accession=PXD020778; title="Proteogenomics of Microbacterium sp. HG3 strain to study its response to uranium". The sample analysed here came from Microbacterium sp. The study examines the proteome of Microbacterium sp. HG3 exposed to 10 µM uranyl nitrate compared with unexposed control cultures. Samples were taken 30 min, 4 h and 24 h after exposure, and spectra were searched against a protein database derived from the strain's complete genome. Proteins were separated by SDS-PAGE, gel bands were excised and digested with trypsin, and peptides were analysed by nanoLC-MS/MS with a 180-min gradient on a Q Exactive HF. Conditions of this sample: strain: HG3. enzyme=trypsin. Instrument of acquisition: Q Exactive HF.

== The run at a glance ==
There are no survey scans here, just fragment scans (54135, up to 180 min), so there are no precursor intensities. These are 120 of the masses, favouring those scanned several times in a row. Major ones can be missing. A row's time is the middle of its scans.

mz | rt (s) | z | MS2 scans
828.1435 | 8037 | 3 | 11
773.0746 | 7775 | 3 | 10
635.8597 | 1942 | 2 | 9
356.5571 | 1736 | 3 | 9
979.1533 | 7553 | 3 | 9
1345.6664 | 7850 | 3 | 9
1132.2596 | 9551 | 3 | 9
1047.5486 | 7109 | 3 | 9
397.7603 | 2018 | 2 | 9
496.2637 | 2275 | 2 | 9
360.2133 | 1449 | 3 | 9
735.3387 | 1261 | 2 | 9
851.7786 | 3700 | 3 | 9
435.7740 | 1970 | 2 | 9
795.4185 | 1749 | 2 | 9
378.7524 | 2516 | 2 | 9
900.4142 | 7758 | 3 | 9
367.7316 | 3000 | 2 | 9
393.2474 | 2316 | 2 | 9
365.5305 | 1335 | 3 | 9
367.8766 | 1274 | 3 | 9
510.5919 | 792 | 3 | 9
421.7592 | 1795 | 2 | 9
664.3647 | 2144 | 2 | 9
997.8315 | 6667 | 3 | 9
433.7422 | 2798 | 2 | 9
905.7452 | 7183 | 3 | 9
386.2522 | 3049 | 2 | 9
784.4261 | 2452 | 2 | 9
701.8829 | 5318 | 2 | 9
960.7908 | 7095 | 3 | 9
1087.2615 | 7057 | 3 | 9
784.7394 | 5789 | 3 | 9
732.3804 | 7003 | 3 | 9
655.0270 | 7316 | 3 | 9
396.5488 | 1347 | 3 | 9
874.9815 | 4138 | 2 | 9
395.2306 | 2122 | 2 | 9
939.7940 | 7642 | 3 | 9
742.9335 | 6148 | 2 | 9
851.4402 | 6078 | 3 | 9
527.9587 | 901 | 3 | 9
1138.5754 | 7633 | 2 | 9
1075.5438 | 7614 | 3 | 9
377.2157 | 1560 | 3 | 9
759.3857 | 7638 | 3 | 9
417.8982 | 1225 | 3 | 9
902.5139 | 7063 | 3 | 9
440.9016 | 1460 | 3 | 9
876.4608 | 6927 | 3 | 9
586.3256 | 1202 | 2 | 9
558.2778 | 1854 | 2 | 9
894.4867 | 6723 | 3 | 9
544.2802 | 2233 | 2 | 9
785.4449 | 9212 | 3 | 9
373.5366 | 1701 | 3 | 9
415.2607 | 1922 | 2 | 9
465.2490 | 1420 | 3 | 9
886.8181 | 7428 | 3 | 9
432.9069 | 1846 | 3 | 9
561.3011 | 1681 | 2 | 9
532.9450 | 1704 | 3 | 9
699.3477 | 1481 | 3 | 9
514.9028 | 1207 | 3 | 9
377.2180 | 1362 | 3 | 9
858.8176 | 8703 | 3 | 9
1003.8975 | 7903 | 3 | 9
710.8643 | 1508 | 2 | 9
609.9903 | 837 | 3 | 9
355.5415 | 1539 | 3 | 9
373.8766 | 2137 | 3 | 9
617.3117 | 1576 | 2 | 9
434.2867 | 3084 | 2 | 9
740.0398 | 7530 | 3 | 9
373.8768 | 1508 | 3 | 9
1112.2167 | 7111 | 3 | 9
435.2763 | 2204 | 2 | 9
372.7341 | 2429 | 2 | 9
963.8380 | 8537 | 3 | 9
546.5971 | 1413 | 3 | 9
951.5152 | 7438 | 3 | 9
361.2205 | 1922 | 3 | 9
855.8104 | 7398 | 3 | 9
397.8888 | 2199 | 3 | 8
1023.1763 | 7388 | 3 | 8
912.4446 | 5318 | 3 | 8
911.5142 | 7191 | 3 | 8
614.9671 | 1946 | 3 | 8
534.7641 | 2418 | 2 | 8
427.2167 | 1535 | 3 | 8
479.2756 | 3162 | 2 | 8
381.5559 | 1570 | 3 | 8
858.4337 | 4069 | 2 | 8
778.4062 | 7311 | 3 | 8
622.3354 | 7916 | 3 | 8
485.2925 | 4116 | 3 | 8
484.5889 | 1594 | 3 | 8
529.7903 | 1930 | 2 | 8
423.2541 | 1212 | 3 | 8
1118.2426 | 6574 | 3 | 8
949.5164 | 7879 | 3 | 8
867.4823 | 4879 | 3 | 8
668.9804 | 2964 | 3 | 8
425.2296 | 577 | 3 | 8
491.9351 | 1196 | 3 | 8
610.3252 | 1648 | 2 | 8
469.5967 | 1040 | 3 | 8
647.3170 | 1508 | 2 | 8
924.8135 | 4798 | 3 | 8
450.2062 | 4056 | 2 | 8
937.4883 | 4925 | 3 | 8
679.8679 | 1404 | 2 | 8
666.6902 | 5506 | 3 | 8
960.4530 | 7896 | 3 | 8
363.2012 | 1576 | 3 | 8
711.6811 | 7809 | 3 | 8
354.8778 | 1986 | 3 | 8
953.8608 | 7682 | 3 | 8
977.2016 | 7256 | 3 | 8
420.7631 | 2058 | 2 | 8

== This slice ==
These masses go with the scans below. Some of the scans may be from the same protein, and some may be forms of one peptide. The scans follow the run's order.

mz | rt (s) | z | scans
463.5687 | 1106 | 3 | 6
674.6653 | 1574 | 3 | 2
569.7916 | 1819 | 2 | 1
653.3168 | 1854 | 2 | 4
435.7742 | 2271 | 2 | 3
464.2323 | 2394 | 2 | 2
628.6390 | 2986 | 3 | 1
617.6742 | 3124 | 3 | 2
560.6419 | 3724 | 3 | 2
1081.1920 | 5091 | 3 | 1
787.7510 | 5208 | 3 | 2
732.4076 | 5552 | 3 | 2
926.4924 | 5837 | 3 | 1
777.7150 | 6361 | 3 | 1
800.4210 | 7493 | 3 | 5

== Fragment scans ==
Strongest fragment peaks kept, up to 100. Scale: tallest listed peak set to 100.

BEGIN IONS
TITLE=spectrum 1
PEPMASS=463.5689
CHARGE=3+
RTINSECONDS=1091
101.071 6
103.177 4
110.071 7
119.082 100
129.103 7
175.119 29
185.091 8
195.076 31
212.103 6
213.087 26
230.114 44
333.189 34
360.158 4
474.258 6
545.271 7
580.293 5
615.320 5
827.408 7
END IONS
Peak labels:
* 175.119 = y1
* 333.189 = y3
* 545.271 = y5
* 474.258 = y8^2
* 580.293 = y10^2
* 230.114 = b2
* 212.103 = b2-H2O
* 213.087 = b2-NH3
* 827.408 = b7-NH3
* 360.158 = internal-PDF
* 101.071 = immonium Q
Top candidate: TQPDFVRPDSAR (confidence 0.90)
Source protein: Methionine--tRNA ligase (metG, A0AAJ5V8S7, Microbacterium maritypicum)

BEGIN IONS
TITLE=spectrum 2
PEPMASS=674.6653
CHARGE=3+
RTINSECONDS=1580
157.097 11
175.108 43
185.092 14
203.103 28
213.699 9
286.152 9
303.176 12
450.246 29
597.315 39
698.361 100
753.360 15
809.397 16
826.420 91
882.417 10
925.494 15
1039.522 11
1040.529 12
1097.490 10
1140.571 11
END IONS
Peak labels:
* 303.176 = y2
* 450.246 = y3
* 597.315 = y4
* 698.361 = y5
* 826.420 = y6
* 925.494 = y7
* 1039.522 = y8
* 1140.571 = y9
* 203.103 = b2
* 753.360 = b6
* 882.417 = b7
* 1097.490 = b9
* 286.152 = y2-NH3
* 809.397 = y6-NH3
* 185.092 = b2-H2O
* 175.108 = a2
* 1040.529 = y8+i
Top candidate: TTQERHETNVQTFFQR (confidence 0.99)
Source protein: Methionine--tRNA ligase (metG, A0AAJ5V8S7, Microbacterium maritypicum)

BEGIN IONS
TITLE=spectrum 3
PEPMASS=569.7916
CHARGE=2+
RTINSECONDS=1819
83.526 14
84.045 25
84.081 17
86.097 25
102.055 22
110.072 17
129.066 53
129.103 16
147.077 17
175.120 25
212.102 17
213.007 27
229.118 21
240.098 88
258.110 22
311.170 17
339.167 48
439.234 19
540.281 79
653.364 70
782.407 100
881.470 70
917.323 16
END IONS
Peak labels:
* 175.120 = y1
* 439.234 = y3
* 540.281 = y4
* 653.364 = y5
* 782.407 = y6
* 881.470 = y7
* 258.110 = b2
* 240.098 = b2-H2O
* 339.167 = b3-H2O
* 102.055 = a1
* 229.118 = internal-VE
* 84.045 = immonium E-H2O
* 86.097 = immonium L/I
Top candidate: EQVEITTYR (confidence 0.99)
Source protein: CCA tRNA nucleotidyltransferase (F6W70_17030, A0AAD3WZQ4, Microbacterium maritypicum)

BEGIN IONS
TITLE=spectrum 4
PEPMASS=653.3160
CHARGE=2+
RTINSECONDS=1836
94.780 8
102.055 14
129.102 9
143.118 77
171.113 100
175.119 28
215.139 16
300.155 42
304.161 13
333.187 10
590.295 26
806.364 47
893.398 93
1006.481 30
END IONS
Peak labels:
* 175.119 = y1
* 333.187 = y3
* 590.295 = y6
* 806.364 = y8
* 893.398 = y9
* 1006.481 = y10
* 171.113 = b2
* 300.155 = b3
* 143.118 = a2
* 102.055 = immonium E
Top candidate: GLEISSEAADSAR (confidence 0.99)

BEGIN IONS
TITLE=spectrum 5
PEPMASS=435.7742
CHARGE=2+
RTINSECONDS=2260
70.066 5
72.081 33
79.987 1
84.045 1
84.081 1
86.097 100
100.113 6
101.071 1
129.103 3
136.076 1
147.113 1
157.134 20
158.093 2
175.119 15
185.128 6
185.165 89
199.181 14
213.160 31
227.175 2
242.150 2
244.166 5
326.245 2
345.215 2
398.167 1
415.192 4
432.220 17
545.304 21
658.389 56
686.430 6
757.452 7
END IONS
Peak labels:
* 175.119 = y1
* 432.220 = y3
* 545.304 = y4
* 658.389 = y5
* 757.452 = y6
* 213.160 = b2
* 326.245 = b3
* 158.093 = y1-NH3
* 415.192 = y3-NH3
* 185.165 = a2
* 199.181 = internal-LI-CO
* 227.175 = internal-LI
* 242.150 = internal-IQ
* 72.081 = immonium V
* 84.045 = immonium E-H2O
* 86.097 = immonium L/I
* 101.071 = immonium Q
Top candidate: LVLIQER (confidence 0.99)
Source protein: Alpha/beta hydrolase (NMQ05_11985, A0ACD4B3A5, Microbacterium maritypicum)

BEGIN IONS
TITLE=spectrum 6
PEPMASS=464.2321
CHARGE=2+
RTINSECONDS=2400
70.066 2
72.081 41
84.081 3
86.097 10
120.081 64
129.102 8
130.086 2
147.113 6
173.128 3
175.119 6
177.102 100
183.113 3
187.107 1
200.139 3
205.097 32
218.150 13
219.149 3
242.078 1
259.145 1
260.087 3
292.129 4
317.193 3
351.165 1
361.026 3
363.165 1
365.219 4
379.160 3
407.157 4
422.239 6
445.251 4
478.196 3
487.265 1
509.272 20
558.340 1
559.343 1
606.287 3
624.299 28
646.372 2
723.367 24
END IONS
Peak labels:
* 147.113 = y1
* 218.150 = y2
* 365.219 = y3
* 422.239 = y4
* 509.272 = y5
* 624.299 = y6
* 723.367 = y7
* 205.097 = b2
* 129.102 = y1-H2O
* 130.086 = y1-NH3
* 200.139 = y2-H2O
* 606.287 = y6-H2O
* 177.102 = a2
* 242.078 = internal-DSG-H2O
* 260.087 = internal-DSG
* 292.129 = internal-SGF
* 363.165 = internal-SGFA
* 407.157 = internal-DSGF
* 72.081 = immonium V
* 84.081 = immonium K-NH3
* 120.081 = immonium F
Top candidate: GFVDSGFAK (confidence 0.99)

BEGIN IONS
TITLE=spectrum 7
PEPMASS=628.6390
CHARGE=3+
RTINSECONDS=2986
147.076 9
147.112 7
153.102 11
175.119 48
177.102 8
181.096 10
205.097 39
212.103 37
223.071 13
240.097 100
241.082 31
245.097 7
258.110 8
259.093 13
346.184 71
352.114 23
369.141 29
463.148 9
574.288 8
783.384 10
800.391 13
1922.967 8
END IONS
Peak labels:
* 175.119 = y1
* 346.184 = y3
* 800.391 = y7
* 258.110 = b2
* 240.097 = b2-H2O
* 241.082 = b2-NH3
* 369.141 = b3-H2O
* 259.093 = internal-EE
Top candidate: EQEELDAIRPELDGNR (confidence 0.80); EQEEIDAIRPELDGNR (confidence 0.10)
Leucine and isoleucine cannot be told apart here.
Source protein: a variant or close relative of CCA tRNA nucleotidyltransferase (F6W70_17030, A0AAD3WZQ4, Microbacterium maritypicum)

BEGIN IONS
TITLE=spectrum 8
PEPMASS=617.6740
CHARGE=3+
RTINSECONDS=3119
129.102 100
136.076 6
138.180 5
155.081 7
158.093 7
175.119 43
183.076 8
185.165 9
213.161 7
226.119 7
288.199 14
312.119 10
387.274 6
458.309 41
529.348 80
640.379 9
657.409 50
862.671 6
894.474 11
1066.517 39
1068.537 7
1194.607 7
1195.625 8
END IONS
Peak labels:
* 175.119 = y1
* 288.199 = y2
* 387.274 = y3
* 458.309 = y4
* 529.348 = y5
* 657.409 = y6
* 183.076 = b2
* 312.119 = b3
* 894.474 = b8
* 1066.517 = b10
* 1194.607 = b11
* 158.093 = y1-NH3
* 640.379 = y6-NH3
* 155.081 = a2
* 185.165 = internal-VL-CO
* 213.161 = internal-VL
Top candidate: (-17.03)-QAEILRAEGDKQAAVLR (confidence 0.99)
Source protein: SPFH/Band 7/PHB domain protein (NMQ05_09130, A0ACD4BBE4, Microbacterium maritypicum)

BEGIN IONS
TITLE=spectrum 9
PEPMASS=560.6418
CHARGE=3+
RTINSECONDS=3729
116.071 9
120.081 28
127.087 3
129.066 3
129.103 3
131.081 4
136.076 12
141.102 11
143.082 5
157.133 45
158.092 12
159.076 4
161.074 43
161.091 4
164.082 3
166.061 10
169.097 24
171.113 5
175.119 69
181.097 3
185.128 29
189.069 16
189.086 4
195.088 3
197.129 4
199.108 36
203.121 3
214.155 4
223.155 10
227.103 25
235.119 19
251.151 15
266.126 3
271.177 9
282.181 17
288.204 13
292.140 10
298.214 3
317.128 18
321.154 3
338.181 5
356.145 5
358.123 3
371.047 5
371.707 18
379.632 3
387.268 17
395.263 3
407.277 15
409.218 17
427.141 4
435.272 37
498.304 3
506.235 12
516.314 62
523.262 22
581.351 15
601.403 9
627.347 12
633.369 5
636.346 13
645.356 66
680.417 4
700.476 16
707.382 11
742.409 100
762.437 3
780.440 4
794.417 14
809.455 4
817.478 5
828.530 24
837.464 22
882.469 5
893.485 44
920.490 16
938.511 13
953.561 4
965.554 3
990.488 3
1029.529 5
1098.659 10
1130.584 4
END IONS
Peak labels:
* 175.119 = y1
* 288.204 = y2
* 387.268 = y3
* 516.314 = y4
* 645.356 = y5
* 742.409 = y6
* 371.707 = y6^2
* 185.128 = b2
* 298.214 = b3
* 435.272 = b4
* 633.369 = b6
* 780.440 = b7
* 837.464 = b8
* 938.511 = b9
* 158.092 = y1-NH3
* 271.177 = y2-NH3
* 498.304 = y4-H2O
* 627.347 = y5-H2O
* 882.469 = y8-H2O
* 1029.529 = y9-H2O
* 1130.584 = y10-H2O
* 762.437 = b7-H2O
* 920.490 = b9-H2O
* 157.133 = a2
* 407.277 = a4
* 131.081 = internal-GT-CO
* 159.076 = internal-GT
* 171.113 = internal-PT-CO
* 181.097 = internal-PT-H2O
* 199.108 = internal-PT
* 223.155 = internal-IH-CO
* 227.103 = internal-PE
* 235.119 = internal-HP
* 251.151 = internal-IH
* 356.145 = internal-PEE
* 120.081 = immonium F
Top candidate: ALIHPTFGTPEEVLR (confidence 0.99)
Another precursor seems to contribute: STPALLPLAHVIGVHR, 3+, precursor 561.00. Ions: b2 189.086, y5 581.351, y6 680.417, y7 817.478, y10 1098.659

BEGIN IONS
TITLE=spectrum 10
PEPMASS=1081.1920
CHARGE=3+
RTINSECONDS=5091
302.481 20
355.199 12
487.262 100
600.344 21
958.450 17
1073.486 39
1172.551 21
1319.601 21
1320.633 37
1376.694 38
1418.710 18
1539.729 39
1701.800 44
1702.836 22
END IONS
Peak labels:
* 487.262 = y5
* 600.344 = y6
* 958.450 = y9
* 1073.486 = y10
* 1172.551 = y11
* 1319.601 = y12
* 1418.710 = y13
* 1701.800 = y16
* 1376.694 = b13
* 1539.729 = b14
Top candidate: HERDQVVAALAADYPDAVFVDQDDIPGTGR selected as M+1 (confidence 0.90)

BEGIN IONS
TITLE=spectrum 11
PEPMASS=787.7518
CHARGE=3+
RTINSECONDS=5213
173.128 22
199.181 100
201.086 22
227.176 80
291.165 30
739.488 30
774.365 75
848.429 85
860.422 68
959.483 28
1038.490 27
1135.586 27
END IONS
Peak labels:
* 291.165 = y3
* 848.429 = y8
* 1135.586 = y11
* 227.176 = b2
* 959.483 = y19-NH3^2
* 199.181 = a2
* 201.086 = internal-AE
Top candidate: IIAEDAILATNTSSLSVEEIGSK (confidence 0.60); another sequence or form (confidence 0.40)

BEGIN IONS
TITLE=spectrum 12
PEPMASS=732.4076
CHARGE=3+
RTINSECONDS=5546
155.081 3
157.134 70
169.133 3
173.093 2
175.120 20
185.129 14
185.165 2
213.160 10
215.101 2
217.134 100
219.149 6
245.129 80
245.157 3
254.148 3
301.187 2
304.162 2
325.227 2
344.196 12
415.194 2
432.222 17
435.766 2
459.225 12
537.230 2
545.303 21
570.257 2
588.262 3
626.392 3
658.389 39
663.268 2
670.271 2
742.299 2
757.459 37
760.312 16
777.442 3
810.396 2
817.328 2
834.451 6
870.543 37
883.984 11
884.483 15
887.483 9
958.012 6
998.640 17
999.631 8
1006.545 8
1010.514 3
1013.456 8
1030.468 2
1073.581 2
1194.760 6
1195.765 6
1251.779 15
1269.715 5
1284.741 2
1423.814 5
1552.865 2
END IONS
Compared with scan 5, this peptide measures about 1324.67 Da heavier. Recurring here: scan 5's y1, y3, y4, y5 and y6.
Peak labels:
* 175.120 = y1
* 304.162 = y2
* 432.222 = y3
* 545.303 = y4
* 658.389 = y5
* 757.459 = y6
* 870.543 = y7
* 998.640 = y8
* 1194.760 = y10
* 1251.779 = y11
* 626.392 = y11^2
* 1423.814 = y13
* 1552.865 = y14
* 834.451 = y15^2
* 883.984 = y16^2
* 185.129 = b2
* 415.194 = y3-NH3
* 157.134 = a2
* 155.081 = internal-GP
* 185.165 = internal-LV-CO
* 213.160 = internal-LV
* 215.101 = internal-VD
* 217.134 = internal-PF-CO
* 245.129 = internal-PF
* 254.148 = internal-GPV
* 325.227 = internal-PVK
* 344.196 = internal-PFV
* 459.225 = internal-PFVD
* 884.483 = y16^2+i
* 1195.765 = y10+i
Top candidate: AIPFVDEGDGPVKLVLIQER (confidence 0.99)
Source protein: Alpha/beta hydrolase (NMQ05_11985, A0ACD4B3A5, Microbacterium maritypicum)

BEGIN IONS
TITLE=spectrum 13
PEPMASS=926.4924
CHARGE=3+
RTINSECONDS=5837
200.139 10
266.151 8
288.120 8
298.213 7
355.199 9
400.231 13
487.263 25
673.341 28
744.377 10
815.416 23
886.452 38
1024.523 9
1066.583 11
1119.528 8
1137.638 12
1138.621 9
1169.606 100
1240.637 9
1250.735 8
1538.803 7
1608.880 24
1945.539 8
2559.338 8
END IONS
Peak labels:
* 400.231 = y3
* 487.263 = y4
* 673.341 = y5
* 744.377 = y6
* 815.416 = y7
* 886.452 = y8
* 1169.606 = y11
* 1240.637 = y12
* 298.213 = b3
* 1066.583 = b10
* 1137.638 = b11
* 288.120 = internal-SAE
* 355.199 = internal-APSV
Top candidate: ALLTDPDRLAALSAEAPSVAAAWSPQR (confidence 0.90)

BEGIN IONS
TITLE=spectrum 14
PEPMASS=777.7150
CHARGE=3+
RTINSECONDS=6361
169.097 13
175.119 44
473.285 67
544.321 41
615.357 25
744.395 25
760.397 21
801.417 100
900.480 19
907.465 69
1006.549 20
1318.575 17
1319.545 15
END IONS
Peak labels:
* 175.119 = y1
* 473.285 = y5
* 544.321 = y6
* 615.357 = y7
* 744.395 = y8
* 801.417 = y9
* 900.480 = y10
* 1318.575 = b12
Top candidate: VADWVDGEDPYALVGEAAGAVAR (confidence 0.90)

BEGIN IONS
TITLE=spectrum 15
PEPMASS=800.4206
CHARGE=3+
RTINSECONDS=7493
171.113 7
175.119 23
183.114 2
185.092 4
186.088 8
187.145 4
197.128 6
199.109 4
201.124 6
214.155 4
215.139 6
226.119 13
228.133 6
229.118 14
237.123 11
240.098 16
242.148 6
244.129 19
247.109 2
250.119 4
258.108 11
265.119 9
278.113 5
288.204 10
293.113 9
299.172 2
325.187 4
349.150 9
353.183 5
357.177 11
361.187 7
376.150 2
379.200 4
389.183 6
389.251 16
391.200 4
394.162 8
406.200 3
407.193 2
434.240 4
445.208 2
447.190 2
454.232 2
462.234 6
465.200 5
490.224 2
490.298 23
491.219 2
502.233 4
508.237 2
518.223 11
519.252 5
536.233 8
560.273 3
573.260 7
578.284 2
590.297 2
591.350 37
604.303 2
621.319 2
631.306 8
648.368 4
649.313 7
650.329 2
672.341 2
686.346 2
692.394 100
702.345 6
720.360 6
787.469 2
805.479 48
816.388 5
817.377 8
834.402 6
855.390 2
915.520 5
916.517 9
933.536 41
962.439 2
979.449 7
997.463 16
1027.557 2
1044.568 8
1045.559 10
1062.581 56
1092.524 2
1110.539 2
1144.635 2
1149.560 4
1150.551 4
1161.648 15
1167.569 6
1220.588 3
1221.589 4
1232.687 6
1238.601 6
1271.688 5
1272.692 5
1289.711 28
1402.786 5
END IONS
Peak labels:
* 175.119 = y1
* 288.204 = y2
* 389.251 = y3
* 490.298 = y4
* 591.350 = y5
* 692.394 = y6
* 805.479 = y7
* 933.536 = y8
* 1062.581 = y9
* 1161.648 = y10
* 1232.687 = y11
* 1289.711 = y12
* 1402.786 = y13
* 244.129 = b3
* 407.193 = b4
* 536.233 = b5
* 649.313 = b6
* 720.360 = b7
* 834.402 = b8
* 997.463 = b9
* 1110.539 = b10
* 1167.569 = b11
* 1238.601 = b12
* 787.469 = y7-H2O
* 915.520 = y8-H2O
* 916.517 = y8-NH3
* 1044.568 = y9-H2O
* 1045.559 = y9-NH3
* 1271.688 = y12-H2O
* 1272.692 = y12-NH3
* 226.119 = b3-H2O
* 389.183 = b4-H2O
* 518.223 = b5-H2O
* 631.306 = b6-H2O
* 702.345 = b7-H2O
* 816.388 = b8-H2O
* 817.377 = b8-NH3
* 979.449 = b9-H2O
* 1149.560 = b11-H2O
* 1150.551 = b11-NH3
* 1220.588 = b12-H2O
* 1221.589 = b12-NH3
* 379.200 = a4
* 508.237 = a5
* 171.113 = internal-LG
* 186.088 = internal-AN
* 187.145 = internal-LT-CO
* 197.128 = internal-LT-H2O
* 201.124 = internal-VE-CO
* 214.155 = internal-QL-CO
* 215.139 = internal-LT
* 228.133 = internal-GAV
* 229.118 = internal-VE
* 237.123 = internal-TY-CO
* 240.098 = internal-EQ-H2O
* 242.148 = internal-QL
* 247.109 = internal-TY-H2O
* 250.119 = internal-NY-CO
* 258.108 = internal-EQ
* 265.119 = internal-TY
* 278.113 = internal-NY
* 293.113 = internal-YE
* 299.172 = internal-IAN
* 349.150 = internal-ANY
* 357.177 = internal-VEQ
* 376.150 = internal-TYE-H2O
* 391.200 = internal-NYL
* 394.162 = internal-TYE
* 406.200 = internal-YEI
* 462.234 = internal-IANY
* 465.200 = internal-ATYE
Top candidate: AATYEIANYLGAVEQLTTTTLR (confidence 0.99)
Source protein: SPFH/Band 7/PHB domain protein (NMQ05_09130, A0ACD4BBE4, Microbacterium maritypicum)

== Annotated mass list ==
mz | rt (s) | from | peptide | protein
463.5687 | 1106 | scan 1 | TQPDFVRPDSAR | metG
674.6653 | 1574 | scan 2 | TTQERHETNVQTFFQR | metG
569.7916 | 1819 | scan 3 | EQVEITTYR | CCA tRNA nucleotidyltransferase (A0AAD3WZQ4)
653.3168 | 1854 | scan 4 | GLEISSEAADSAR | -
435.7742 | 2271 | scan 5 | LVLIQER | Alpha/beta hydrolase (A0ACD4B3A5)
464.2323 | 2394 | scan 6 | GFVDSGFAK | -
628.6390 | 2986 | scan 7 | EQEELDAIRPELDGNR (I or L uncertain) | a variant or close relative of CCA tRNA nucleotidyltransferase (A0AAD3WZQ4)
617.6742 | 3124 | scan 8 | (-17.03)-QAEILRAEGDKQAAVLR | SPFH/Band 7/PHB domain protein (A0ACD4BBE4)
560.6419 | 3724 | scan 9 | ALIHPTFGTPEEVLR | -
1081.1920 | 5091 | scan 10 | HERDQVVAALAADYPDAVFVDQDDIPGTGR selected as M+1 | -
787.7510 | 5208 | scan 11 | IIAEDAILATNTSSLSVEEIGSK (uncertain) | -
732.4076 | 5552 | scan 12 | AIPFVDEGDGPVKLVLIQER | Alpha/beta hydrolase (A0ACD4B3A5)
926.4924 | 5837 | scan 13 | ALLTDPDRLAALSAEAPSVAAAWSPQR | -
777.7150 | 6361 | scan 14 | VADWVDGEDPYALVGEAAGAVAR | -
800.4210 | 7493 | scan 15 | AATYEIANYLGAVEQLTTTTLR | SPFH/Band 7/PHB domain protein (A0ACD4BBE4)

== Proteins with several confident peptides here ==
- Scans 1 and 2: 2 peptides of Methionine--tRNA ligase (metG, A0AAJ5V8S7, Microbacterium maritypicum). These scans cover residues 98-113 and 187-198 of its 530 residues.
- Scans 3 and 7: 2 peptides of CCA tRNA nucleotidyltransferase (F6W70_17030, A0AAD3WZQ4, Microbacterium maritypicum) or of its close relatives.
- Scans 5 and 12: 2 peptides of Alpha/beta hydrolase (NMQ05_11985, A0ACD4B3A5, Microbacterium maritypicum). These scans cover residues 13-32 of its 191 residues.
- Scans 8 and 15: 2 peptides of SPFH/Band 7/PHB domain protein (NMQ05_09130, A0ACD4BBE4, Microbacterium maritypicum). These scans cover residues 107-128 and 216-232 of its 309 residues.